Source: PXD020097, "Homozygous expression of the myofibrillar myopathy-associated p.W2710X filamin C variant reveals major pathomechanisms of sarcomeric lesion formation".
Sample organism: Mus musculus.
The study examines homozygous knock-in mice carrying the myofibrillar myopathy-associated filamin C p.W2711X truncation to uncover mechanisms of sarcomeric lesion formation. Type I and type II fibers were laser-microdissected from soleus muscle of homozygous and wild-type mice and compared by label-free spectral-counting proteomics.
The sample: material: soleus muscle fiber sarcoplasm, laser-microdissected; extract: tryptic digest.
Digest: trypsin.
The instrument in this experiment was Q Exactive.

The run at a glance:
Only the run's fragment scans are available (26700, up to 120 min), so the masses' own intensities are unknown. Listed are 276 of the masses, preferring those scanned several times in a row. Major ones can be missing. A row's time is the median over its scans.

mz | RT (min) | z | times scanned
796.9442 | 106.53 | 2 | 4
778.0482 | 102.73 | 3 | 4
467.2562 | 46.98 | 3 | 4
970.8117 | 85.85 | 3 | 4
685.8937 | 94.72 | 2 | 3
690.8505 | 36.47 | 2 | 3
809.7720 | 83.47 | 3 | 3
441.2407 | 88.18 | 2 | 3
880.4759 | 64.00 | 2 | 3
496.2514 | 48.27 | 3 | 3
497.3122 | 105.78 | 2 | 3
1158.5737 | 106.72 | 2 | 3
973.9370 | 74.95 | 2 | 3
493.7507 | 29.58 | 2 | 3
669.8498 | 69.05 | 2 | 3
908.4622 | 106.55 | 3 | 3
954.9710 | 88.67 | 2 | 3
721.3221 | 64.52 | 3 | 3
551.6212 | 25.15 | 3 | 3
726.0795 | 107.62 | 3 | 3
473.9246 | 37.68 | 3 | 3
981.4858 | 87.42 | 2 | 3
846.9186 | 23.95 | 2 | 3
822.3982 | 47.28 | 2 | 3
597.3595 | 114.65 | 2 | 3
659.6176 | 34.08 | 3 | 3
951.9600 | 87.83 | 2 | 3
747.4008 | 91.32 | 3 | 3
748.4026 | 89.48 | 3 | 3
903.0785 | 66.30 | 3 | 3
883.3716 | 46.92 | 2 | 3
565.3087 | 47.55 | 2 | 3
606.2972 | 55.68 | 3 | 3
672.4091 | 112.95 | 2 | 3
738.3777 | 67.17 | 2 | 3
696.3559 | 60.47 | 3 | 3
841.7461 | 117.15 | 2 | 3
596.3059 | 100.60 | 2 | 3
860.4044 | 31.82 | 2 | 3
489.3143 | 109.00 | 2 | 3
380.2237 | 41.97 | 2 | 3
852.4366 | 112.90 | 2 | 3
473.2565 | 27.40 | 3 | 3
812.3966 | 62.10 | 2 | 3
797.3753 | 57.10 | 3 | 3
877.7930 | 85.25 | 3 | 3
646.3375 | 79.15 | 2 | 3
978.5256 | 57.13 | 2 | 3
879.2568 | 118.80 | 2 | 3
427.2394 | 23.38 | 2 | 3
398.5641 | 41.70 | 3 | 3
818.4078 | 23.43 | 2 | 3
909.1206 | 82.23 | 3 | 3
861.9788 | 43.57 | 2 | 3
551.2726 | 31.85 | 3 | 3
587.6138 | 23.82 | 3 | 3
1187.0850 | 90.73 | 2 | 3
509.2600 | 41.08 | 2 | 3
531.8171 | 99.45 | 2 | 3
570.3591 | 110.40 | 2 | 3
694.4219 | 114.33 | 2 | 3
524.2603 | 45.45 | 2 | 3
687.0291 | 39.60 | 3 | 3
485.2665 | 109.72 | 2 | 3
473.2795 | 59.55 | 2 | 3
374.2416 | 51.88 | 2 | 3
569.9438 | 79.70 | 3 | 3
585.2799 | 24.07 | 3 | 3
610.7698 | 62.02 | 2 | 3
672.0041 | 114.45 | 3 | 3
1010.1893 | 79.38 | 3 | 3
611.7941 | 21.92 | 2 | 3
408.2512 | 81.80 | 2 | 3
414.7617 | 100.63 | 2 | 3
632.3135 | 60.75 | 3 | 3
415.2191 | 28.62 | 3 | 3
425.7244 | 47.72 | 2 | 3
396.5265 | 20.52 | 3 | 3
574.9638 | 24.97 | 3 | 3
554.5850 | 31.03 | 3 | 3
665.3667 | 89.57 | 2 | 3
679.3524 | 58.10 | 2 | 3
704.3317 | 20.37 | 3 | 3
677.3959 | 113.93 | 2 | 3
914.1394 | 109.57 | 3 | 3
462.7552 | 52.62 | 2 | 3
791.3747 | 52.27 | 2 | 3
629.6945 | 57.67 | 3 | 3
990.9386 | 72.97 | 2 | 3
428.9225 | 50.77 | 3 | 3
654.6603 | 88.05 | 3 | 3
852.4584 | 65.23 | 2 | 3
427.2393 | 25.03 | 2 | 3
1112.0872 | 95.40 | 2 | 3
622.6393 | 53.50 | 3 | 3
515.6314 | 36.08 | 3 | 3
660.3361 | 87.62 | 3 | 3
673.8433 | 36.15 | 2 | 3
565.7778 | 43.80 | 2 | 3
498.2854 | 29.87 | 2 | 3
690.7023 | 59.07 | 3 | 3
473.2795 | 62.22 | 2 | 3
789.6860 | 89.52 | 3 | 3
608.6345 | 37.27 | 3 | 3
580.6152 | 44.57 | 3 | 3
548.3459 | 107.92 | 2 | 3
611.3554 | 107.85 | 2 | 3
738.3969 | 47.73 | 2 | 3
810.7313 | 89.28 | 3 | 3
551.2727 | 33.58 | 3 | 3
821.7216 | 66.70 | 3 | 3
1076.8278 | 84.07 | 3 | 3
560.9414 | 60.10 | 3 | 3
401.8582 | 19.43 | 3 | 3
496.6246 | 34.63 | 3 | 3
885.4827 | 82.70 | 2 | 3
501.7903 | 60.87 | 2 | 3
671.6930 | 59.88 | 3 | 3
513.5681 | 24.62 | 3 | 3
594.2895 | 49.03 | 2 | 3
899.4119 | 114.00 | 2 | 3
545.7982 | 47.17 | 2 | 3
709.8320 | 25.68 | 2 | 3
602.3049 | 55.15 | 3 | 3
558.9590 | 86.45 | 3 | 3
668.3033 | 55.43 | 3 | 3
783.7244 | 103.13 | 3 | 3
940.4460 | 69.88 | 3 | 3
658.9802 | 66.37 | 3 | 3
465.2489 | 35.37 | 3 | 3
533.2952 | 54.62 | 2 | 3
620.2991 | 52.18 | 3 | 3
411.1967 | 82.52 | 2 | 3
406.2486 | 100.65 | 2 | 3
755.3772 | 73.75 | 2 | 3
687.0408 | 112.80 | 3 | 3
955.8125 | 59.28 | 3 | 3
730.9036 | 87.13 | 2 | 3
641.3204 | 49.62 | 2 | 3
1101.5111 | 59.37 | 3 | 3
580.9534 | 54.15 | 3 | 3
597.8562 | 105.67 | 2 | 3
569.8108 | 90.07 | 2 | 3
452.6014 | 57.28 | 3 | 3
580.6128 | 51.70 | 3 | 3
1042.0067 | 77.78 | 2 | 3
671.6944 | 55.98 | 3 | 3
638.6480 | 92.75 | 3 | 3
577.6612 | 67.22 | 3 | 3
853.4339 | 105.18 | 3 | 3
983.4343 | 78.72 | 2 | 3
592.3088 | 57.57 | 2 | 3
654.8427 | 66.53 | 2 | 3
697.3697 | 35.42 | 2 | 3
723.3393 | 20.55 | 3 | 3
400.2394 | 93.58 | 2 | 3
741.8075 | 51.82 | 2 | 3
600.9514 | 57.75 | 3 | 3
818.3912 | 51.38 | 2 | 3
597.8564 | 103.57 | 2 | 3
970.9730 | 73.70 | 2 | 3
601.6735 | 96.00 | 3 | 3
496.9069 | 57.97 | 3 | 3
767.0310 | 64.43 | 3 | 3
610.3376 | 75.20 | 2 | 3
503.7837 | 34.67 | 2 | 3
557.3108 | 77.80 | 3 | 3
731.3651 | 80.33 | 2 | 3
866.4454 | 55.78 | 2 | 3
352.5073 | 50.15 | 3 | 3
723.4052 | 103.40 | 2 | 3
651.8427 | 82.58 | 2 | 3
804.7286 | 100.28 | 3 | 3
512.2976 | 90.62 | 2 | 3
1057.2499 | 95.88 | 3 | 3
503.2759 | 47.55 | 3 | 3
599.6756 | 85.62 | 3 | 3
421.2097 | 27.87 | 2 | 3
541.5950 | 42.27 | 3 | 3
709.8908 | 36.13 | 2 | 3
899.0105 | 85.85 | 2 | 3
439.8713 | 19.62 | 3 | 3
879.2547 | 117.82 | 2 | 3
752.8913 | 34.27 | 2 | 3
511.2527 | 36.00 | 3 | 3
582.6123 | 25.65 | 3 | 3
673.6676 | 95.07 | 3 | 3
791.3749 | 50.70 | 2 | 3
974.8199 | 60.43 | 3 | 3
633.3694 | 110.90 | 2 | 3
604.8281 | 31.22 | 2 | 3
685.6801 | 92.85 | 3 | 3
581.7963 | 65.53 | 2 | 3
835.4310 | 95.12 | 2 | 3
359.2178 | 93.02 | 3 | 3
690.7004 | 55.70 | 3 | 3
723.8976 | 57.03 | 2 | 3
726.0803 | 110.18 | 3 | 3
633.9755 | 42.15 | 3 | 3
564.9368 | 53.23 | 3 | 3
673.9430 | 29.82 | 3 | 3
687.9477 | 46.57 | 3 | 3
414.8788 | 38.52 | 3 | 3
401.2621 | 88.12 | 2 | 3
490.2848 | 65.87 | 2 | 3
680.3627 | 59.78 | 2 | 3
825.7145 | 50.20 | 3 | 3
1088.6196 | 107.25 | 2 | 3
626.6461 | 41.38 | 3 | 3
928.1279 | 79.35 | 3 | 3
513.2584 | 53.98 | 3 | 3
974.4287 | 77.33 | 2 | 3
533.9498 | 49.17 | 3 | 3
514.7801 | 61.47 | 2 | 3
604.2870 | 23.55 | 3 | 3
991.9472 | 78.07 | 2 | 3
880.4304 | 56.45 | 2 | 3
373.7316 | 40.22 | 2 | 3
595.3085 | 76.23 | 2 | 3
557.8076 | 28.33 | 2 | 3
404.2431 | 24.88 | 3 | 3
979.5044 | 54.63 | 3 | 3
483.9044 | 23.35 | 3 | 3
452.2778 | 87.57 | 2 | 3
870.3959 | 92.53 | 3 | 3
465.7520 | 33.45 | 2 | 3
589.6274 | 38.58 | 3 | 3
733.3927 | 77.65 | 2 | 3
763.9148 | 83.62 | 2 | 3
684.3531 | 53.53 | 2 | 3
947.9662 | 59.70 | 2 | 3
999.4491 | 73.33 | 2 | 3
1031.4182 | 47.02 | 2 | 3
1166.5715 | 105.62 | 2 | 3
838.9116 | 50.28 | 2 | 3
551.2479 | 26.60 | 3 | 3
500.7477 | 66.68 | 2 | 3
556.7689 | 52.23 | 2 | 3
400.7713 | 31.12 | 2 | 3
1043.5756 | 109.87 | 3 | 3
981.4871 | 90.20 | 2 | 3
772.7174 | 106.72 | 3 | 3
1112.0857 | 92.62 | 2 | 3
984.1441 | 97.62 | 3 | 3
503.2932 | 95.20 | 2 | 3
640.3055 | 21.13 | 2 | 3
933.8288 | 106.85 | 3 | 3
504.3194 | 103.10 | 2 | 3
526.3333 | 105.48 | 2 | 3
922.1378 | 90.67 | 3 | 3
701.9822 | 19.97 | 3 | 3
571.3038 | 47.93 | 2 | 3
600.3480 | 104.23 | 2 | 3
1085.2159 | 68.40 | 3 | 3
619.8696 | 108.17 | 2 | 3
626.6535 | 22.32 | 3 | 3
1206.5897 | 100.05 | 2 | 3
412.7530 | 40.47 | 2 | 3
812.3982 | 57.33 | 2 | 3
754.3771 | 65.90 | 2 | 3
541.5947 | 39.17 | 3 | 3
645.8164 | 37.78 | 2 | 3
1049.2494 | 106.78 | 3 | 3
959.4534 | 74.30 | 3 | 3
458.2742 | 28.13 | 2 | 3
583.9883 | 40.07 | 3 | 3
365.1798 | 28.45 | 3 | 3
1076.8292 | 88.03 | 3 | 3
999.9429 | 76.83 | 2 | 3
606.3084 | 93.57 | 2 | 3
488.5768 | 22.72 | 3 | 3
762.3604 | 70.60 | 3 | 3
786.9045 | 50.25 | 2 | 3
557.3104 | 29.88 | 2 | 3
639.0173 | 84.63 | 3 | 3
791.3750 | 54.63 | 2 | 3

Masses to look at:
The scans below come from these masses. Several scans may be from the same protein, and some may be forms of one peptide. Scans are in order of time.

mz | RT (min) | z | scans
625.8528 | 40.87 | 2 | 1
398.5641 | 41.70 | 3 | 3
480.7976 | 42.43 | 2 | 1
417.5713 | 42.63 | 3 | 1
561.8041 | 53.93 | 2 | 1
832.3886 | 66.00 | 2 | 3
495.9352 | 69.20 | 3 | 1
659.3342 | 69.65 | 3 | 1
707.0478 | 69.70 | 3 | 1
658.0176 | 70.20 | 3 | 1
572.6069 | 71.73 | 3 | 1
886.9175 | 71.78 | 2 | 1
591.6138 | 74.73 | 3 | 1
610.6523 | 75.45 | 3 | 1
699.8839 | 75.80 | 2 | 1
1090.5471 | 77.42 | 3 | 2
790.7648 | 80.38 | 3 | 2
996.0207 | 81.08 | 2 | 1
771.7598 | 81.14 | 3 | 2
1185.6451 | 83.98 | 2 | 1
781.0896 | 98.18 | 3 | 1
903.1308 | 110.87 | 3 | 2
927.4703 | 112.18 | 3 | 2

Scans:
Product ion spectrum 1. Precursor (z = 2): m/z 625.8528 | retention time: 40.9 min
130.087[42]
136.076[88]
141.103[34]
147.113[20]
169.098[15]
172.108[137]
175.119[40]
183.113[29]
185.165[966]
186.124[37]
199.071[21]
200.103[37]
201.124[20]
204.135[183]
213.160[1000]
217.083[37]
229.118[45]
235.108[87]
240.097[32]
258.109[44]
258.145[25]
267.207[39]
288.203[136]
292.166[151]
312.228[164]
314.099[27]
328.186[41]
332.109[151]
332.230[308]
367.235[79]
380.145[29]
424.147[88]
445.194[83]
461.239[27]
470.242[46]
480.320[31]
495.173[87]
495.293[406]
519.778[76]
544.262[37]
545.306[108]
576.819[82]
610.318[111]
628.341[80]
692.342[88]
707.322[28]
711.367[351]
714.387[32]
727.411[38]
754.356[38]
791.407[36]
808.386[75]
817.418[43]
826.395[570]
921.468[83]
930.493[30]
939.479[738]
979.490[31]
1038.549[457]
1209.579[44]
Matched peaks: 147.11: y1 +K, 332.23: y2 +K[+57.0215], 495.29: y3 +Y, 610.32: y4 +D, 711.37: y5 +T, 826.40: y6 +D, 939.48: y7 +L, 470.24: y7²⁺, 1038.55: y8 +V, 519.78: y8²⁺, 213.16: b2 +VL, 312.23: b3 +V, 130.09: y1-NH3, 808.39: y6-H2O, 921.47: y7-H2O, 461.24: y7-H2O²⁺, 185.17: a2, 199.07: internal DT-H2O, 201.12: internal LD-CO, 217.08: internal DT, 229.12: internal LD, 314.10: internal DTD-H2O, 328.19: internal VLD, 332.11: internal DTD, 380.15: internal TDY, 445.19: internal LDTD, 495.17: internal DTDY, 136.08: imm(Y)
Ranking: {"VLVLDTDYK[+57.0215]K": "40%", "VLVLDTDYKK[+57.0215]": "35%"}

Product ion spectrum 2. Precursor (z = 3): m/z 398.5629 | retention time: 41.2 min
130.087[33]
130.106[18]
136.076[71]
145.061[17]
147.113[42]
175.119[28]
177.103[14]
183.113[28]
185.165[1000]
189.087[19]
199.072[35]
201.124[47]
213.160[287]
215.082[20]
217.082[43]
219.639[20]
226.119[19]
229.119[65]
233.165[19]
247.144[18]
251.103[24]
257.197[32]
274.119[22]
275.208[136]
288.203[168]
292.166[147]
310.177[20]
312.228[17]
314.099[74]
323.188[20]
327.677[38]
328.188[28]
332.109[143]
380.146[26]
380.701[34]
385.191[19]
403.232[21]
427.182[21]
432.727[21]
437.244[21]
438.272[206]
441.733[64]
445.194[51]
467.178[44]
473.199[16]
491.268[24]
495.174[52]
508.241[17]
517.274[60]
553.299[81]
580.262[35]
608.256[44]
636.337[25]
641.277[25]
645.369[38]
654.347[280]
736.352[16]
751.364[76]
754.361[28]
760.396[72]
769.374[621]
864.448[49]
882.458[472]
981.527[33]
Matched peaks: 147.11: y1 +K, 275.21: y2 +K, 438.27: y3 +Y, 219.64: y3²⁺, 553.30: y4 +D, 654.35: y5 +T, 327.68: y5²⁺, 769.37: y6 +D, 385.19: y6²⁺, 882.46: y7 +L, 441.73: y7²⁺, 981.53: y8 +V, 491.27: y8²⁺, 213.16: b2 +VL, 312.23: b3 +V, 130.09: y1-NH3, 257.20: y2-H2O, 636.34: y5-H2O, 751.36: y6-H2O, 864.45: y7-H2O, 432.73: y7-H2O²⁺, 185.17: a2, 189.09: internal DT-CO, 199.07: internal DT-H2O, 201.12: internal LD-CO, 217.08: internal DT, 229.12: internal LD, 292.17: internal YK, 314.10: internal DTD-H2O, 328.19: internal VLD, 332.11: internal DTD, 380.15: internal TDY, 445.19: internal LDTD, 495.17: internal DTDY, 508.24: internal TDYK, 136.08: imm(Y)
Ranking: {"VLVLDTDYKK": "99%"}
Probable second peptide in the scan: DGFIDKNDLR (3+, m/z 398.20): 175.12: y1, 288.20: y2, 403.23: y3, 517.27: y4, 645.37: y5, 760.40: y6

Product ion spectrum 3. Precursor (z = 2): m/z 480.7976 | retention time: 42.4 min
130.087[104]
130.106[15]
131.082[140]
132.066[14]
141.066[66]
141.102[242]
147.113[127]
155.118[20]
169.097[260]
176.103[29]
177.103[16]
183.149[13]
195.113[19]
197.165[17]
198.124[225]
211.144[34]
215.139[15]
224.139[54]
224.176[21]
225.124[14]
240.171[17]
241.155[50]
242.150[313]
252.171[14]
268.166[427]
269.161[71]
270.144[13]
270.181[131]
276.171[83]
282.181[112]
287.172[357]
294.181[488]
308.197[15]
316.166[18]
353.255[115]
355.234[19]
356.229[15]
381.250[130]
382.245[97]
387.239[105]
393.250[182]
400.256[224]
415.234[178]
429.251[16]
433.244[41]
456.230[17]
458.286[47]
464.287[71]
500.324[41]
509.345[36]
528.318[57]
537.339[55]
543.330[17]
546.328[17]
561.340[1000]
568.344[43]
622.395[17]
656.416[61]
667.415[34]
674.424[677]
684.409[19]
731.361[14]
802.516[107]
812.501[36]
Matched peaks: 147.11: y1 +K, 294.18: y2 +F, 393.25: y3 +V, 464.29: y4 +A, 561.34: y5 +P, 674.42: y6 +I, 802.52: y7 +K, 287.17: b2 +[+57.0215]-TK, 400.26: b3 +I, 568.34: b5 +PA, 667.42: b6 +V, 130.09: y1-NH3, 276.17: y2-H2O, 269.16: b2-H2O, 270.14: b2-NH3, 382.25: b3-H2O, 131.08: a1, 141.10: internal PA-CO, 169.10: internal PA, 183.15: internal IP-CO, 211.14: internal IP, 268.17: internal PAV, 282.18: internal IPA, 381.25: internal IPAV, 415.23: internal PAVF
Ranking: {"[+57.0215]-TKIPAVFK": "85%"}

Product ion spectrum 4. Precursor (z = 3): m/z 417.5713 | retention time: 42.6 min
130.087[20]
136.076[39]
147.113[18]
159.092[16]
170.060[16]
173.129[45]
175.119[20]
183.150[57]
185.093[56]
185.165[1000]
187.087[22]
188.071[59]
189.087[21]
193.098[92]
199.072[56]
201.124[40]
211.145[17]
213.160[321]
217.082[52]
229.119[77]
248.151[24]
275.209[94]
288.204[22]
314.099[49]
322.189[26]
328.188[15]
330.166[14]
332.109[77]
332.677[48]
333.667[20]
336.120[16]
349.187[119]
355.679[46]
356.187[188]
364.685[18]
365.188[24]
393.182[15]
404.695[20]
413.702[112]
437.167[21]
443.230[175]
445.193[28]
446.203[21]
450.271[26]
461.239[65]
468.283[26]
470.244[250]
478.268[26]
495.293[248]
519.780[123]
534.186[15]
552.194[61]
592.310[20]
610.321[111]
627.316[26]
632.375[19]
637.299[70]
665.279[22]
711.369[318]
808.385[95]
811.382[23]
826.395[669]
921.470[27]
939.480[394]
Matched peaks: 147.11: y1 +K, 495.29: y3 +YK[+57.0215], 248.15: y3²⁺, 610.32: y4 +D, 711.37: y5 +T, 356.19: y5²⁺, 826.40: y6 +D, 413.70: y6²⁺, 939.48: y7 +L, 470.24: y7²⁺, 519.78: y8²⁺ +V, 213.16: b2 +VL, 130.09: y1-NH3, 478.27: y3-NH3, 592.31: y4-H2O, 808.39: y6-H2O, 404.70: y6-H2O²⁺, 921.47: y7-H2O, 461.24: y7-H2O²⁺, 185.17: a2, 189.09: internal DT-CO, 199.07: internal DT-H2O, 201.12: internal LD-CO, 217.08: internal DT, 229.12: internal LD, 314.10: internal DTD-H2O, 328.19: internal VLD, 330.17: internal LDT, 332.11: internal DTD, 349.19: internal YK[+57.0215], 445.19: internal LDTD, 136.08: imm(Y)
Ranking: {"VLVLDTDYK[+57.0215]K": "40%"}

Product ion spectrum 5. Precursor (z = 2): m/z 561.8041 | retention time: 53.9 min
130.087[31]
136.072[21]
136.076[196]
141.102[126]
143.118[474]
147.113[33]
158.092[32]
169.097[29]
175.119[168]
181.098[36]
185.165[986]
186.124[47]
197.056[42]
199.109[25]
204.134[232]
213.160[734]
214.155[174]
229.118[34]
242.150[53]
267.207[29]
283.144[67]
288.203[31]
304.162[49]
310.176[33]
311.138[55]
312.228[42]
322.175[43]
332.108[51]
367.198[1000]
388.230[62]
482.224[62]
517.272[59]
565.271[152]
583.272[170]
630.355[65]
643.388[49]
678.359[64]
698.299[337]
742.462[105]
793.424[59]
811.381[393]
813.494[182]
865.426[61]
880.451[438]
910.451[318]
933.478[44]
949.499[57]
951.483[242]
Compared with scan 2, the neutral mass is about 71.07 Da lighter. The peaks in common include scan 2's b2 and b3. Moved by the same mass: that scan's y2 to 204.13 (y1 here), y3 to 367.20 (y2 here), y4 to 482.22 (y3 here), y5 to 583.27 (y4 here), y6 to 698.30 (y5 here).
Matched peaks: 204.13: y1 +K[+57.0215], 367.20: y2 +Y, 482.22: y3 +D, 583.27: y4 +T, 698.30: y5 +D, 811.38: y6 +L, 910.45: y7 +V, 213.16: b2 +VL, 312.23: b3 +V, 186.12: y1-H2O, 185.17: a2, 229.12: internal LD, 332.11: internal DTD, 136.08: imm(Y)
Ranking: {"VLVLDTDYK[+57.0215]": "65%", "VLVLDTD[+57.0215]YK": "5%"}

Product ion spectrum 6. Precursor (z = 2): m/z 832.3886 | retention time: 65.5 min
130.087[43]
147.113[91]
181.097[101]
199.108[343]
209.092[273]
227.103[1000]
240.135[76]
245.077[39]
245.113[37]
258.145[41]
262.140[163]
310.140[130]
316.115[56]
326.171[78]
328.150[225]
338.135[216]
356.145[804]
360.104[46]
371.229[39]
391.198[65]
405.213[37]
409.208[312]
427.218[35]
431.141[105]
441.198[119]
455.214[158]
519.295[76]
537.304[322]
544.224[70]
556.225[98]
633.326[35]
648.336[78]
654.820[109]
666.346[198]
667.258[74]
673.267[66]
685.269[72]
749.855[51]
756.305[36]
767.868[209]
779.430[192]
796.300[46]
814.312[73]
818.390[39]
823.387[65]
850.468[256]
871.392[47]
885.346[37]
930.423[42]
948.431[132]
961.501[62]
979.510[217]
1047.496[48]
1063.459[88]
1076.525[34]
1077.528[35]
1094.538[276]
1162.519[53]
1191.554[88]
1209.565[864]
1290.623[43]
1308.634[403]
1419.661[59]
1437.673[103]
Matched peaks: 147.11: y1 +K, 262.14: y2 +D, 409.21: y3 +F, 537.30: y4 +K, 666.35: y5 +E, 779.43: y6 +L, 850.47: y7 +A, 979.51: y8 +E, 1094.54: y9 +D, 1209.57: y10 +D, 1308.63: y11 +V, 654.82: y11²⁺, 1437.67: y12 +E, 767.87: y13²⁺ +P, 227.10: b2 +[+27.9949]-TP, 356.15: b3 +E, 455.21: b4 +V, 685.27: b6 +DD, 814.31: b7 +E, 885.35: b8 +A, 130.09: y1-NH3, 245.11: y2-NH3, 391.20: y3-H2O, 519.30: y4-H2O, 648.34: y5-H2O, 961.50: y8-H2O, 1076.53: y9-H2O, 1191.55: y10-H2O, 1290.62: y11-H2O, 1419.66: y12-H2O, 209.09: b2-H2O, 338.14: b3-H2O, 667.26: b6-H2O, 796.30: b7-H2O, 199.11: a2, 328.15: a3, 427.22: a4, 823.39: precursor-H2O²⁺, 240.14: internal EK-H2O, 245.08: internal DE, 258.15: internal EK, 316.12: internal DEA, 326.17: internal PEV, 360.10: internal DDE, 371.23: internal LEK, 405.21: internal EKF, 431.14: internal DDEA, 441.20: internal PEVD, 556.23: internal PEVDD, 1077.53: y9-H2O+i
Ranking: {"[+27.9949]-TPEVDDEALEKFDK": "85%"}

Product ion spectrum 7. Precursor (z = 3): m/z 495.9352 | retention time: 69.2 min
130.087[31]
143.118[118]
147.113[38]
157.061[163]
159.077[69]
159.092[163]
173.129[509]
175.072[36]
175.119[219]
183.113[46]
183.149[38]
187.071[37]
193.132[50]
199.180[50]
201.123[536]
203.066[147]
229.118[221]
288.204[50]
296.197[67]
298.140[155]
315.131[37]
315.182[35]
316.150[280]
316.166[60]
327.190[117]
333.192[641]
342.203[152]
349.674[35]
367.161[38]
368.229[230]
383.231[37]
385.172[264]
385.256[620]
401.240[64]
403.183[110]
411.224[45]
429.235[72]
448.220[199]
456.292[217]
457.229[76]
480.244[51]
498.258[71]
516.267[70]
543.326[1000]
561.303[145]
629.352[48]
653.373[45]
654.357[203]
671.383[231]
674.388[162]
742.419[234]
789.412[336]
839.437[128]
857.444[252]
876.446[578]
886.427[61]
Matched peaks: 175.12: y1 +R, 288.20: y2 +L, 385.26: y3 +P, 193.13: y3²⁺, 456.29: y4 +A, 543.33: y5 +S, 671.38: y6 +Q, 742.42: y7 +A, 857.44: y8 +D, 203.07: b2 +SD, 316.15: b3 +I, 403.18: b4 +S, 516.27: b5 +L, 629.35: b6 +L, 368.23: y3-NH3, 653.37: y6-H2O, 654.36: y6-NH3, 327.19: y6-H2O²⁺, 839.44: y8-H2O, 298.14: b3-H2O, 385.17: b4-H2O, 498.26: b5-H2O, 175.07: a2, 159.08: internal SA, 173.13: internal IS-CO, 183.11: internal IS-H2O, 187.07: internal DA, 201.12: internal IS, 229.12: internal DI, 315.13: internal DAQ, 342.20: internal LLD, 429.24: internal DISL
Ranking: {"SDISLLDAQSAPLR": "99%"}

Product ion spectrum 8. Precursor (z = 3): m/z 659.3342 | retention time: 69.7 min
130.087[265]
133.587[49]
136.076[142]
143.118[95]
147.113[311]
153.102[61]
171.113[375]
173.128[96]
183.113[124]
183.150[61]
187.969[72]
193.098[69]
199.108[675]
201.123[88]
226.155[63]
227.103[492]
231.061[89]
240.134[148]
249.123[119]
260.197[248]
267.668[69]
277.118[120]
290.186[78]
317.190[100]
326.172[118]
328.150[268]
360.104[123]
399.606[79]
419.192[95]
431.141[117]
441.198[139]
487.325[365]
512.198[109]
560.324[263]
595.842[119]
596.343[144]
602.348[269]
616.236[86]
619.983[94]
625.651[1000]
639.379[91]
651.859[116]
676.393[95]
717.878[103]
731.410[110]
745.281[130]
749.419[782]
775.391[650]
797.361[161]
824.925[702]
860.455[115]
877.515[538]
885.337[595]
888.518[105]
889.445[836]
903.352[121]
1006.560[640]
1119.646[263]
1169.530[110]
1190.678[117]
Matched peaks: 147.11: y1 +K, 260.20: y2 +L, 487.33: y4 +K[+27.9949]A, 602.35: y5 +D, 749.42: y6 +F, 877.52: y7 +K, 1006.56: y8 +E, 1119.65: y9 +L, 560.32: y9²⁺, 1190.68: y10 +A, 595.84: y10²⁺, 717.88: y12²⁺ +DE, 775.39: y13²⁺ +D, 824.93: y14²⁺ +V, 889.45: y15²⁺ +E, 625.65: y16³⁺ +P, 199.11: b2 +TP, 328.15: b3 +E, 130.09: y1-NH3, 731.41: y6-H2O, 171.11: a2, 227.10: internal PE, 231.06: internal DD, 326.17: internal PEV, 360.10: internal DDE, 419.19: internal FDK[+27.9949], 431.14: internal DDEA, 441.20: internal PEVD, 596.34: y10²⁺+i
Ranking: {"TPEVDDEALEKFDK[+27.9949]ALK": "90%"}

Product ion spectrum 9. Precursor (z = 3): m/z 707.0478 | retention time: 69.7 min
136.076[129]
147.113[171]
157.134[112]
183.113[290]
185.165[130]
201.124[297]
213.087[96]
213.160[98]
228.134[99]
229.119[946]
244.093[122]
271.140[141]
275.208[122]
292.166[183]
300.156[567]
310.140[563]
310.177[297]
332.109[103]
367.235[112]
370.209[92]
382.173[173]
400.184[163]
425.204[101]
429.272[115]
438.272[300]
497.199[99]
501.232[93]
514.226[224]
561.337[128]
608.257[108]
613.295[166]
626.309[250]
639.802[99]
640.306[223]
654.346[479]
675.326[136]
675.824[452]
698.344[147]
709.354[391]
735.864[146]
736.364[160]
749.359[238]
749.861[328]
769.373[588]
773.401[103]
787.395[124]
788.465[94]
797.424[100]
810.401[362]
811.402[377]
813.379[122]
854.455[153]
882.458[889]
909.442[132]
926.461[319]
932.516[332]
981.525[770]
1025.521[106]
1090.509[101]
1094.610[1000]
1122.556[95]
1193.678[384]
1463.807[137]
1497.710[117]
Against scan 2, this peptide measures about 925.45 Da heavier. The peaks in common include that scan's y1, y2, y3, y5, y6, y7 and y8.
Matched peaks: 147.11: y1 +K, 275.21: y2 +K, 438.27: y3 +Y, 654.35: y5 +TD, 769.37: y6 +D, 882.46: y7 +L, 981.53: y8 +V, 1094.61: y9 +L, 1193.68: y10 +V, 1463.81: y12 +NK[+27.9949], 229.12: b2 +ID, 300.16: b3 +A, 926.46: b8, 1025.52: b9 +V, 201.12: a2, 185.17: internal VL-CO, 213.16: internal VL, 228.13: internal LN, 244.09: internal NE, 271.14: internal NK[+27.9949], 292.17: internal YK, 332.11: internal DTD, 370.21: internal NK[+27.9949]V, 382.17: internal ENK[+27.9949]-H2O, 400.18: internal ENK[+27.9949], 514.23: internal NENK[+27.9949], 136.08: imm(Y)
Ranking: {"IDALNENK[+27.9949]VLVLDTDYKK": "90%"}

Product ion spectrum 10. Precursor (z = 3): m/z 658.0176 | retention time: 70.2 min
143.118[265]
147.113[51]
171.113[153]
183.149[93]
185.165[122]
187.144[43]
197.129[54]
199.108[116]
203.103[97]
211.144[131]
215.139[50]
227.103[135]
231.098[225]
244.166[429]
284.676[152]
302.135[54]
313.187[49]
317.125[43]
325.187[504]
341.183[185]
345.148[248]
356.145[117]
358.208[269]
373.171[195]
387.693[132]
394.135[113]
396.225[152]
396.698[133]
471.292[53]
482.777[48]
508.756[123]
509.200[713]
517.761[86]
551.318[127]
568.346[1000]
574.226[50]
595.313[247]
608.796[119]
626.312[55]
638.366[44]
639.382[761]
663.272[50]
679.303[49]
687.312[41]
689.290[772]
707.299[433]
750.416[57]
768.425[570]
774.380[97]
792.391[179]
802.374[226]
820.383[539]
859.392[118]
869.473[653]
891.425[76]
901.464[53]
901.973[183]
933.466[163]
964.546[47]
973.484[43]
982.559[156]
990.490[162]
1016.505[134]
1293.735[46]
Matched peaks: 147.11: y1 +K, 244.17: y2 +P, 358.21: y3 +N, 471.29: y4 +L, 568.35: y5 +P, 284.68: y5²⁺, 639.38: y6 +A, 768.43: y7 +E, 869.47: y8 +T, 982.56: y9 +L, 1293.74: y12 +PTL, 901.46: y16²⁺, 171.11: b2 +VA, 679.30: b6, 990.49: b9 +PTL, 341.18: y3-NH3, 551.32: y5-NH3, 750.42: y7-H2O, 964.55: y9-H2O, 482.78: y9-H2O²⁺, 638.37: y12-H2O²⁺, 859.39: b8-H2O, 143.12: a2, 183.15: internal PL-CO, 187.14: internal TL-CO, 197.13: internal TL-H2O, 199.11: internal PT, 203.10: internal TE-CO, 211.14: internal PL, 215.14: internal TL, 231.10: internal TE, 302.14: internal TEA, 325.19: internal PLN, 396.23: internal APLN, 509.20: internal P[+15.9949]EEH, 707.30: internal P[+15.9949]EEHPT
Ranking: {"VAP[+15.9949]EEHPTLLTEAPLNPK": "50%", "VAPEEH[+15.9949]PTLLTEAPLNPK": "25%"}

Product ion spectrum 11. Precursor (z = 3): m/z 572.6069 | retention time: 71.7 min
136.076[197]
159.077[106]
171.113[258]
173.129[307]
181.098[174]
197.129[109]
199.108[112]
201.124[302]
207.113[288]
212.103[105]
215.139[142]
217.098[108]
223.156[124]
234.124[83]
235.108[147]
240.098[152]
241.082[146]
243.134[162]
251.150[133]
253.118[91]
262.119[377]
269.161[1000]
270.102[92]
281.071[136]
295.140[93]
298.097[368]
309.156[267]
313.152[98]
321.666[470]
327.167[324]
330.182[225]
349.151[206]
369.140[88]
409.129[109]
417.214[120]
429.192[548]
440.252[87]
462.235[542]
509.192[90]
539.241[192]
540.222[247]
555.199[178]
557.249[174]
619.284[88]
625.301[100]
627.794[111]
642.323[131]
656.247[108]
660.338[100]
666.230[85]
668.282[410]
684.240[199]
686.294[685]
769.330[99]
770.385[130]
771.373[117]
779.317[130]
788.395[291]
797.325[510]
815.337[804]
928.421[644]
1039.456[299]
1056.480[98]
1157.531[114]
Matched peaks: 269.16: y2 +HI, 429.19: y3 +C[+57.0215], 557.25: y4 +Q, 686.29: y5 +E, 815.34: y6 +E, 928.42: y7 +L, 1056.48: y8 +Q, 1157.53: y9 +T, 627.79: y10²⁺ +P, 201.12: b2 +LS, 462.24: b4 +FN, 660.34: b6 +PT, 788.40: b7 +Q, 251.15: y2-H2O, 539.24: y4-H2O, 540.22: y4-NH3, 668.28: y5-H2O, 797.33: y6-H2O, 1039.46: y8-NH3, 619.28: y10-NH3²⁺, 330.18: b3-H2O, 642.32: b6-H2O, 770.39: b7-H2O, 771.37: b7-NH3, 173.13: a2, 171.11: internal PT-CO, 181.10: internal PT-H2O, 199.11: internal PT, 207.11: internal SF-CO, 212.10: internal NP, 215.14: internal LE-CO, 217.10: internal SF-H2O, 234.12: internal FN-CO, 235.11: internal SF, 243.13: internal LE, 262.12: internal FN, 270.10: internal C[+57.0215]H-CO, 295.14: internal NPT-H2O, 298.10: internal C[+57.0215]H, 309.16: internal PTQ-H2O, 313.15: internal NPT, 327.17: internal PTQ, 349.15: internal SFN, 440.25: internal PTQL, 555.20: internal EQC[+57.0215]H
Ranking: {"LSFNPTQLEEQC[+57.0215]HI": "99%"}

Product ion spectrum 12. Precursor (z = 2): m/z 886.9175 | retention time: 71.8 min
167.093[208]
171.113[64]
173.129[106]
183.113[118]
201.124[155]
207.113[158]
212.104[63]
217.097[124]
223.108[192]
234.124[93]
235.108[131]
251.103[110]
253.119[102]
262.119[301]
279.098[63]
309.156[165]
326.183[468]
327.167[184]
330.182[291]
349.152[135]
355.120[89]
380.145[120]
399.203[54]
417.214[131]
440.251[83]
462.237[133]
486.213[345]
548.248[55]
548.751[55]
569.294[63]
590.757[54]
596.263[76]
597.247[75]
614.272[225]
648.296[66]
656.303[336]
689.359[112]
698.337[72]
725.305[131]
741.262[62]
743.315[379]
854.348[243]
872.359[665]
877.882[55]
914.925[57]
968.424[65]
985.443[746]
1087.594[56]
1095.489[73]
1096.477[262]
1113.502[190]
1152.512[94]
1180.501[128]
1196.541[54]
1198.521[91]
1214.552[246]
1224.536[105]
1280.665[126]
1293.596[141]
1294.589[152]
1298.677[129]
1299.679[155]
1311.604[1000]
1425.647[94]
Compared with scan 11, the neutral mass is about 57.02 Da heavier. Recurring here: that scan's b2 and b4. Moved by the same mass: scan 11's y2 to 326.18, y3 to 486.21, y4 to 614.27, y5 to 743.32, y6 to 872.36.
Matched peaks: 326.18: y2 +H[+57.0215]I, 486.21: y3 +C[+57.0215], 614.27: y4 +Q, 743.32: y5 +E, 872.36: y6 +E, 985.44: y7 +L, 1113.50: y8 +Q, 1214.55: y9 +T, 1311.60: y10 +P, 656.30: y10²⁺, 1425.65: y11 +N, 201.12: b2 +LS, 462.24: b4 +FN, 596.26: y4-H2O, 597.25: y4-NH3, 725.31: y5-H2O, 854.35: y6-H2O, 968.42: y7-NH3, 1095.49: y8-H2O, 1096.48: y8-NH3, 548.25: y8-H2O²⁺, 1196.54: y9-H2O, 1293.60: y10-H2O, 183.11: b2-H2O, 330.18: b3-H2O, 173.13: a2, 207.11: internal SF-CO, 212.10: internal NP, 217.10: internal SF-H2O, 234.12: internal FN-CO, 235.11: internal SF, 262.12: internal FN, 309.16: internal PTQ-H2O, 327.17: internal PTQ, 349.15: internal SFN, 355.12: internal C[+57.0215]H[+57.0215], 440.25: internal PTQL, 569.29: internal PTQLE, 698.34: internal PTQLEE, 548.75: y8-H2O²⁺+i, 1294.59: y10-H2O+i
Ranking: {"LSFNPTQLEEQC[+57.0215]H[+57.0215]I": "75%"}

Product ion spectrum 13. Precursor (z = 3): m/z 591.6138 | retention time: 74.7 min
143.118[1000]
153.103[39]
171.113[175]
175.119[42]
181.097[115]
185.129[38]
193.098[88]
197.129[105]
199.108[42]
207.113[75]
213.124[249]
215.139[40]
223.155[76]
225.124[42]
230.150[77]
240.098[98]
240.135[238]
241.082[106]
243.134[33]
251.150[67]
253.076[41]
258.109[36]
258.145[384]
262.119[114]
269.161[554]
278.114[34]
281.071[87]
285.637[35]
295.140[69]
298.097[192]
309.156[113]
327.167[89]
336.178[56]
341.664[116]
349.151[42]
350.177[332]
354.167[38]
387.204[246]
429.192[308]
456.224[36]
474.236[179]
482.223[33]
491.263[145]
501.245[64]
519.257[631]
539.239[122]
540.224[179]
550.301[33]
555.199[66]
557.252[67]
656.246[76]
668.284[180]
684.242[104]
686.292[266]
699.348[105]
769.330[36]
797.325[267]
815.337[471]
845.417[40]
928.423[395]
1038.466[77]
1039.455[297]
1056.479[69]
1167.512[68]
Compared with scan 11, this peptide measures about 57.02 Da heavier. Recurring here: that scan's y2, y3, y4, y5, y6, y7 and y8. Moved by the same mass: scan 11's b2 to 258.15, b4 to 519.26, b7 to 845.42.
Matched peaks: 269.16: y2 +HI, 429.19: y3 +C[+57.0215], 557.25: y4 +Q, 686.29: y5 +E, 815.34: y6 +E, 928.42: y7 +L, 1056.48: y8 +Q, 171.11: b1 +[+57.0215]-L, 258.15: b2 +S, 519.26: b4 +FN, 845.42: b7 +PTQ, 251.15: y2-H2O, 539.24: y4-H2O, 540.22: y4-NH3, 668.28: y5-H2O, 797.33: y6-H2O, 1038.47: y8-H2O, 1039.46: y8-NH3, 240.14: b2-H2O, 387.20: b3-H2O, 501.25: b4-H2O, 699.35: b6-H2O, 143.12: a1, 230.15: a2, 491.26: a4, 181.10: internal PT-H2O, 199.11: internal PT, 215.14: internal LE-CO, 225.12: internal LE-H2O, 240.10: internal EQ-H2O, 243.13: internal LE, 258.11: internal EQ, 262.12: internal FN, 298.10: internal C[+57.0215]H, 309.16: internal PTQ-H2O, 327.17: internal PTQ, 349.15: internal SFN, 555.20: internal EQC[+57.0215]H
Ranking: {"[+57.0215]-LSFNPTQLEEQC[+57.0215]HI": "90%"}

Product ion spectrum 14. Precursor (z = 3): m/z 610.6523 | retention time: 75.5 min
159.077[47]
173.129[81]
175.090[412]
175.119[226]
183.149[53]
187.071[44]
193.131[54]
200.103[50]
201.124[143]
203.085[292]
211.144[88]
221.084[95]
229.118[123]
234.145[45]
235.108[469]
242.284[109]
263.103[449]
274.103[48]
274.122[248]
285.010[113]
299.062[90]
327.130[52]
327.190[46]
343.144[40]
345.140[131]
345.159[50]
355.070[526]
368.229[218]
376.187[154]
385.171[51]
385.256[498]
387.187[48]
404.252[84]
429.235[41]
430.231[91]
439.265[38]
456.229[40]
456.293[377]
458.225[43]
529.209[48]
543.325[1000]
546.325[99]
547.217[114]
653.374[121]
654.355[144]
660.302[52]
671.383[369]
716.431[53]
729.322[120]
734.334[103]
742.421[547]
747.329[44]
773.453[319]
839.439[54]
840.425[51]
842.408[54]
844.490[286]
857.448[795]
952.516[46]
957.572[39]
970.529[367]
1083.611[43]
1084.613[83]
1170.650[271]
Relative to scan 7, the neutral mass is about 344.15 Da heavier. The peaks in common include that scan's y1, y3, y3²⁺, y4, y5, y6, y7 and y8. Shifted by that mass: that scan's b2 to 547.22 (b6 here), b3 to 660.30 (b7 here), b4 to 747.33 (b8 here).
Matched peaks: 175.12: y1 +R, 385.26: y3 +PL, 193.13: y3²⁺, 456.29: y4 +A, 543.33: y5 +S, 671.38: y6 +Q, 742.42: y7 +A, 857.45: y8 +D, 970.53: y9 +L, 1083.61: y10 +L, 1170.65: y11 +S, 203.09: b2 +AM, 274.12: b3 +A, 345.16: b4 +A, 547.22: b6 +SD, 660.30: b7 +I, 747.33: b8 +S, 368.23: y3-NH3, 439.27: y4-NH3, 653.37: y6-H2O, 654.36: y6-NH3, 327.19: y6-H2O²⁺, 839.44: y8-H2O, 840.43: y8-NH3, 952.52: y9-H2O, 529.21: b6-H2O, 729.32: b8-H2O, 842.41: b9-H2O, 175.09: a2, 159.08: internal AS, 173.13: internal IS-CO, 183.15: internal PL-CO, 187.07: internal DA, 200.10: internal AQ, 201.12: internal IS, 211.14: internal PL, 229.12: internal DI, 274.10: internal ASD, 345.14: internal AASD, 387.19: internal ASDI, 429.24: internal DISL
Ranking: {"AMAASDISLLDAQSAPLR": "99%"}

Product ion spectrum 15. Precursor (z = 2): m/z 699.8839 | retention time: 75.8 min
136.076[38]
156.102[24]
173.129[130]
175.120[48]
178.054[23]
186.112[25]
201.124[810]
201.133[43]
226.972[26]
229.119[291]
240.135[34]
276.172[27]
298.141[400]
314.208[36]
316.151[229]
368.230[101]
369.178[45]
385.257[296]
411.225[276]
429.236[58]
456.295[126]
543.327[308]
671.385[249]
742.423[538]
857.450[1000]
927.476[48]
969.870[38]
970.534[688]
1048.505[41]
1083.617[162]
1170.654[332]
Relative to scan 7, the neutral mass is about 87.03 Da lighter. Recurring here: scan 7's y1, y3, y4, y5, y6, y7 and y8. Shifted by that mass: scan 7's b3 to 229.12 (b2 here), b4 to 316.15 (b3 here), b5 to 429.24 (b4 here).
Matched peaks: 175.12: y1 +R, 385.26: y3 +PL, 456.30: y4 +A, 543.33: y5 +S, 671.39: y6 +Q, 742.42: y7 +A, 857.45: y8 +D, 970.53: y9 +L, 1083.62: y10 +L, 1170.65: y11 +S, 229.12: b2 +DI, 316.15: b3 +S, 429.24: b4 +L, 368.23: y3-NH3, 298.14: b3-H2O, 411.23: b4-H2O, 201.12: a2, 314.21: internal ISL
Ranking: {"DISLLDAQSAPLR": "99%"}

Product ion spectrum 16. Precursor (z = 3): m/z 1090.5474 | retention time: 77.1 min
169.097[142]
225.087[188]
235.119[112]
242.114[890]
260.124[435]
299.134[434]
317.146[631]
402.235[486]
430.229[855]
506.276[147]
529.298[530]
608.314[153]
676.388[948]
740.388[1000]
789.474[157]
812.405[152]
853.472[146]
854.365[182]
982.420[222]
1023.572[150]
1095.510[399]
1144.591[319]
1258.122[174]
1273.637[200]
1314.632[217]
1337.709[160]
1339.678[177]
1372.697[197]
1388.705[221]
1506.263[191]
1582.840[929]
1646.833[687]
Matched peaks: 506.28: y4, 740.39: y6 +PH, 853.47: y7 +L, 1144.59: y10 +GYA, 1646.83: y14, 1314.63: y24²⁺, 260.12: b2 +[+57.0215]-TT, 317.15: b3 +G, 430.23: b4 +I, 529.30: b5 +V, 1273.64: b13, 812.41: b16²⁺ +HNV, 676.39: y6-CH4SO, 789.47: y7-CH4SO, 1023.57: y9-CH4SO, 1372.70: y12-CH4SO, 1582.84: y14-CH4SO, 242.11: b2-H2O, 299.13: b3-H2O, 402.24: a4, 235.12: internal PH
Ranking: {"[+57.0215]-TTGIVLDSGDGVTHNVPIYEGYALPHAIM[+15.9949]R": "40%"}

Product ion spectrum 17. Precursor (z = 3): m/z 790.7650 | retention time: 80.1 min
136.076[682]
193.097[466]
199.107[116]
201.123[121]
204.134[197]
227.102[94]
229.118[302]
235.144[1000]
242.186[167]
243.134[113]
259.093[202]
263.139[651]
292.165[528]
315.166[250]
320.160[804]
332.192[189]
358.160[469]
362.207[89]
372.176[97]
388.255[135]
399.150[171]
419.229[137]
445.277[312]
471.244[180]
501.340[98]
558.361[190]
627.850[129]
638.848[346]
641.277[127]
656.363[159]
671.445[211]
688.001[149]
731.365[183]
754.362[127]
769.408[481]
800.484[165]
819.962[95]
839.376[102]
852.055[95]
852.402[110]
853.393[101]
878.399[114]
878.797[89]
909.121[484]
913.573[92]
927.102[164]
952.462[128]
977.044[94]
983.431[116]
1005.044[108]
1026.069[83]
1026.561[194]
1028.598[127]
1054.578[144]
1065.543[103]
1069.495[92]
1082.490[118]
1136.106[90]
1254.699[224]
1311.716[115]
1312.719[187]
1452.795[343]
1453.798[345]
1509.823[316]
Matched peaks: -
Ranking: no reliable match

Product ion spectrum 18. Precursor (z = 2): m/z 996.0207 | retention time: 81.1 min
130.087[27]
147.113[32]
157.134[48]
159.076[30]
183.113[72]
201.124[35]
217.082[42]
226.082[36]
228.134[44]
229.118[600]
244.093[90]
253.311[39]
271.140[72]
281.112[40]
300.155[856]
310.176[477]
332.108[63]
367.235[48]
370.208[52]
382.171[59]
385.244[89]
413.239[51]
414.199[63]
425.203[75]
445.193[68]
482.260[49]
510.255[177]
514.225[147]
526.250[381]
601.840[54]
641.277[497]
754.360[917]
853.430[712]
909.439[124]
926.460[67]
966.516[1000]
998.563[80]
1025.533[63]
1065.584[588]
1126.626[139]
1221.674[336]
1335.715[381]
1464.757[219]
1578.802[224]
Compared with scan 9, the neutral mass is about 128.09 Da lighter. Recurring here: that scan's b2, b3, b8, b9 and y1. Moved by the same mass: scan 9's y3 to 310.18 (y2 here), y5 to 526.25 (y4 here), y6 to 641.28 (y5 here), y7 to 754.36 (y6 here), y8 to 853.43 (y7 here).
Matched peaks: 147.11: y1 +K, 310.18: y2 +Y, 425.20: y3 +D, 526.25: y4 +T, 641.28: y5 +D, 754.36: y6 +L, 853.43: y7 +V, 966.52: y8 +L, 1065.58: y9 +V, 1221.67: y10 +K[+27.9949], 1335.72: y11 +N, 1464.76: y12 +E, 1578.80: y13 +N, 229.12: b2 +ID, 300.16: b3 +A, 413.24: b4 +L, 926.46: b8, 1025.53: b9 +V, 130.09: y1-NH3, 510.26: b5-NH3, 909.44: b8-NH3, 201.12: a2, 385.24: a4, 217.08: internal DT, 226.08: internal NE-H2O, 228.13: internal LN, 244.09: internal NE, 271.14: internal NK[+27.9949], 332.11: internal DTD, 370.21: internal NK[+27.9949]V, 414.20: internal DALN, 445.19: internal LDTD, 514.23: internal NENK[+27.9949]
Ranking: {"IDALNENK[+27.9949]VLVLDTDYK": "90%"}

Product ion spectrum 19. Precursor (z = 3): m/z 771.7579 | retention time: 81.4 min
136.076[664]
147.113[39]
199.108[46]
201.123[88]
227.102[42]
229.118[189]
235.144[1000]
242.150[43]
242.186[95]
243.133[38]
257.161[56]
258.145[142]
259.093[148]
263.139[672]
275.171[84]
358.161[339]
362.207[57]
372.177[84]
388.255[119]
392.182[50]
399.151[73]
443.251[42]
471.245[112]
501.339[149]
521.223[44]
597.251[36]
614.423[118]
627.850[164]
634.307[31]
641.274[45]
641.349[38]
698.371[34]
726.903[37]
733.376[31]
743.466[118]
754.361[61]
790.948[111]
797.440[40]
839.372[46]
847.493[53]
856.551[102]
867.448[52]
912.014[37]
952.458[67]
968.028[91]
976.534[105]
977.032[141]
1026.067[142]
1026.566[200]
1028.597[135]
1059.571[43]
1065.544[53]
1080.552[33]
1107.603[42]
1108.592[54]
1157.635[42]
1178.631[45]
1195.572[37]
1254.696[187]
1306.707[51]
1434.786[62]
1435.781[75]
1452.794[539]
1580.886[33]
Matched peaks: 147.11: y1 +K, 275.17: y2 +Q, 388.26: y3 +L, 501.34: y4 +L, 614.42: y5 +I, 743.47: y6 +E, 856.55: y7 +L, 1028.60: y9 +GD, 1157.64: y10 +E, 1254.70: y11 +P, 627.85: y11²⁺, 1452.79: y13 +PT, 726.90: y13²⁺, 1580.89: y14 +K, 790.95: y14²⁺, 847.49: y15²⁺ +L, 912.01: y16²⁺ +E, 976.53: y17²⁺ +E, 1026.07: y18²⁺ +V, 1107.60: y19²⁺ +Y, 263.14: b2 +VY, 362.21: b3 +V, 733.38: b6 +EEL, 1059.57: b9 +KPT, 257.16: y2-H2O, 258.15: y2-NH3, 1434.79: y13-H2O, 968.03: y17-NH3²⁺, 235.14: a2, 199.11: internal PT, 201.12: internal VE-CO, 227.10: internal PE, 229.12: internal VE, 242.15: internal LQ, 242.19: internal LK, 243.13: internal EL, 259.09: internal EE, 358.16: internal VEE, 372.18: internal EEL, 392.18: internal YVE, 399.15: internal PEGD, 471.25: internal VEEL, 521.22: internal YVEE, 597.25: internal PTPEGD, 641.27: internal PEGDLE, 136.08: imm(Y), 977.03: y17²⁺+i, 1026.57: y18²⁺+i, 1435.78: y13-H2O+i
Ranking: {"VYVEELKPTPEGDLEILLQK": "99%"}

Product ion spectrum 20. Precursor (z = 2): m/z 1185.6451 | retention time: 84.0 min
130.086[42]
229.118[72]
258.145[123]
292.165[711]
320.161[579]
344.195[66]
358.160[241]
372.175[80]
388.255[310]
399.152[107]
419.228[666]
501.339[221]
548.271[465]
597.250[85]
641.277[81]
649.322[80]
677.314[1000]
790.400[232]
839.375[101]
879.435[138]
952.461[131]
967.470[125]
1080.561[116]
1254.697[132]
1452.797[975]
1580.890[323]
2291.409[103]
Matched peaks: 388.26: y3 +LQK, 501.34: y4 +L, 1254.70: y11, 1452.80: y13 +PT, 1580.89: y14 +K, 320.16: b2 +[+57.0215]-VY, 419.23: b3 +V, 548.27: b4 +E, 677.31: b5 +E, 790.40: b6 +L, 130.09: y1-NH3, 258.15: y2-NH3, 292.17: a2, 649.32: a5, 229.12: internal VE, 358.16: internal VEE, 372.18: internal EEL, 399.15: internal PEGD, 597.25: internal PTPEGD, 641.28: internal PEGDLE
Ranking: {"[+57.0215]-VYVEELKPTPEGDLEILLQK": "40%"}

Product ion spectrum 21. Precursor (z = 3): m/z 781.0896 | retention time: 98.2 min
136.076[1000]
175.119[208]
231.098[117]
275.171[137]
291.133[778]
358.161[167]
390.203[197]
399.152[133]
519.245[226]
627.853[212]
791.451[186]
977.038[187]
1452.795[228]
Matched peaks: 275.17: y2 +QK, 627.85: y11²⁺, 1452.80: y13 +PT, 291.13: b2 +[+27.9949]-VY, 390.20: b3 +V, 519.25: b4 +E, 358.16: internal VEE, 399.15: internal PEGD, 136.08: imm(Y)
Ranking: {"[+27.9949]-VYVEELKPTPEGDLEILLQK": "40%"}

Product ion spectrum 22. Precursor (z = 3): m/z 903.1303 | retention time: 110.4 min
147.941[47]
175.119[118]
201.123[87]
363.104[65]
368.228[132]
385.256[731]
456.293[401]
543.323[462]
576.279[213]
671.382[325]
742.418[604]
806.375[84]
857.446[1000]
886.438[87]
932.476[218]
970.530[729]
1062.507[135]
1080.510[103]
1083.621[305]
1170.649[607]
Compared with scan 14, the neutral mass is about 877.43 Da heavier. The peaks in common include scan 14's y4, y5, y6, y7, y8, y9, y10 and y11. Moved by the same mass: that scan's b2 to 1080.51 (b10 here).
Matched peaks: 175.12: y1 +R, 385.26: y3 +PL, 456.29: y4 +A, 543.32: y5 +S, 671.38: y6 +Q, 742.42: y7 +A, 857.45: y8 +D, 970.53: y9 +L, 1083.62: y10 +L, 1170.65: y11 +S, 1080.51: b10, 368.23: y3-NH3, 1062.51: b10-H2O, 201.12: internal SL
Ranking: {"VAGTWYSLAMAASDISLLDAQSAPLR": "90%"}

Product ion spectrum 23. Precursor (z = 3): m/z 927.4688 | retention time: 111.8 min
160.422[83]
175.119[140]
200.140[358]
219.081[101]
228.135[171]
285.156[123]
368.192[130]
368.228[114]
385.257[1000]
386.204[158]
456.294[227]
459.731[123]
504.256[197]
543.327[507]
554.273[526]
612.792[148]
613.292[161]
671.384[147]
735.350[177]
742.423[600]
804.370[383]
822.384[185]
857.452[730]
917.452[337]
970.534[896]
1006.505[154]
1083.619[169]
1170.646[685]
Relative to scan 22, this peptide measures about 73.02 Da heavier. Shared peaks include scan 22's y4, y5, y6, y7, y8, y9, y10 and y11.
Matched peaks: 175.12: y1 +R, 385.26: y3 +PL, 456.29: y4 +A, 543.33: y5 +S, 671.38: y6 +Q, 742.42: y7 +A, 857.45: y8 +D, 970.53: y9 +L, 1083.62: y10 +L, 1170.65: y11 +S, 228.14: b2 +[+57.0215]-VA, 285.16: b3 +G, 386.20: b4 +T, 735.35: b6 +WY, 822.38: b7 +S, 1006.51: b9 +LA, 368.23: y3-NH3, 368.19: b4-H2O, 554.27: b5-H2O, 804.37: b7-H2O, 917.45: b8-H2O, 200.14: a2, 219.08: internal AM[+15.9949]
Ranking: {"[+57.0215]-VAGTWYSLAM[+15.9949]AASDISLLDAQSAPLR": "75%"}

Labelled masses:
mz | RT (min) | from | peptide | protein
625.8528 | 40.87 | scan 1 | VLVLDTDYK[+57.0215]K (only a guess) | LGB of Bos taurus, a contaminant, if the peptide is right
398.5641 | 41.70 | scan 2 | VLVLDTDYKK | LGB of Bos taurus, a contaminant
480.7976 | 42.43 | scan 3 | [+57.0215]-TKIPAVFK | LGB of Bos taurus, a contaminant
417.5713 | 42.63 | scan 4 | VLVLDTDYK[+57.0215]K (only a guess) | LGB of Bos taurus, a contaminant, if the peptide is right
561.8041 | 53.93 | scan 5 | VLVLDTDYK[+57.0215] (uncertain) | LGB of Bos taurus, a contaminant, if the peptide is right
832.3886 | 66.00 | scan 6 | [+27.9949]-TPEVDDEALEKFDK | LGB of Bos taurus, a contaminant
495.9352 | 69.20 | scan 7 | SDISLLDAQSAPLR | LGB of Bos taurus, a contaminant
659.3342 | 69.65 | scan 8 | TPEVDDEALEKFDK[+27.9949]ALK | LGB of Bos taurus, a contaminant
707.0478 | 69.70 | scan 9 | IDALNENK[+27.9949]VLVLDTDYKK | LGB of Bos taurus, a contaminant
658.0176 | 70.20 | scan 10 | VAP[+15.9949]EEHPTLLTEAPLNPK (only a guess) | Acta1 (or a close relative), if the peptide is right
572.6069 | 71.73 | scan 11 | LSFNPTQLEEQC[+57.0215]HI | LGB of Bos taurus, a contaminant
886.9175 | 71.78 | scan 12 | LSFNPTQLEEQC[+57.0215]H[+57.0215]I (uncertain) | LGB of Bos taurus, a contaminant, if the peptide is right
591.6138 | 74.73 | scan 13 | [+57.0215]-LSFNPTQLEEQC[+57.0215]HI | LGB of Bos taurus, a contaminant
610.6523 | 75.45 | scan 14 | AMAASDISLLDAQSAPLR | LGB of Bos taurus, a contaminant
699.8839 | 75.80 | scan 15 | DISLLDAQSAPLR | LGB of Bos taurus, a contaminant
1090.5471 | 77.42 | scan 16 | [+57.0215]-TTGIVLDSGDGVTHNVPIYEGYALPHAIM[+15.9949]R (only a guess) | Acta1 (or a close relative), if the peptide is right
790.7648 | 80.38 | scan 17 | unassigned | -
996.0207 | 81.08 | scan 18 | IDALNENK[+27.9949]VLVLDTDYK | LGB of Bos taurus, a contaminant
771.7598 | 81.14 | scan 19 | VYVEELKPTPEGDLEILLQK | LGB of Bos taurus, a contaminant
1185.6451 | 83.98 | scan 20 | [+57.0215]-VYVEELKPTPEGDLEILLQK (only a guess) | LGB of Bos taurus, a contaminant, if the peptide is right
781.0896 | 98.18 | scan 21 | [+27.9949]-VYVEELKPTPEGDLEILLQK (only a guess) | LGB of Bos taurus, a contaminant, if the peptide is right
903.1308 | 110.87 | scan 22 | VAGTWYSLAMAASDISLLDAQSAPLR | LGB of Bos taurus, a contaminant
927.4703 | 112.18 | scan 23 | [+57.0215]-VAGTWYSLAM[+15.9949]AASDISLLDAQSAPLR (uncertain) | LGB of Bos taurus, a contaminant, if the peptide is right

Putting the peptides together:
- Scans 2, 3, 6, 7, 8, 9, 11, 13, 14, 15, 18, 19 and 22: 12 peptides of Beta-lactoglobulin (LGB, P02754, Bos taurus), a common contaminant. These scans cover residues 31-76, 92-117, 141-157 and 165-178 of its 178 residues. Scans 1, 4, 5, 12, 20, 21 and 23 may belong here too.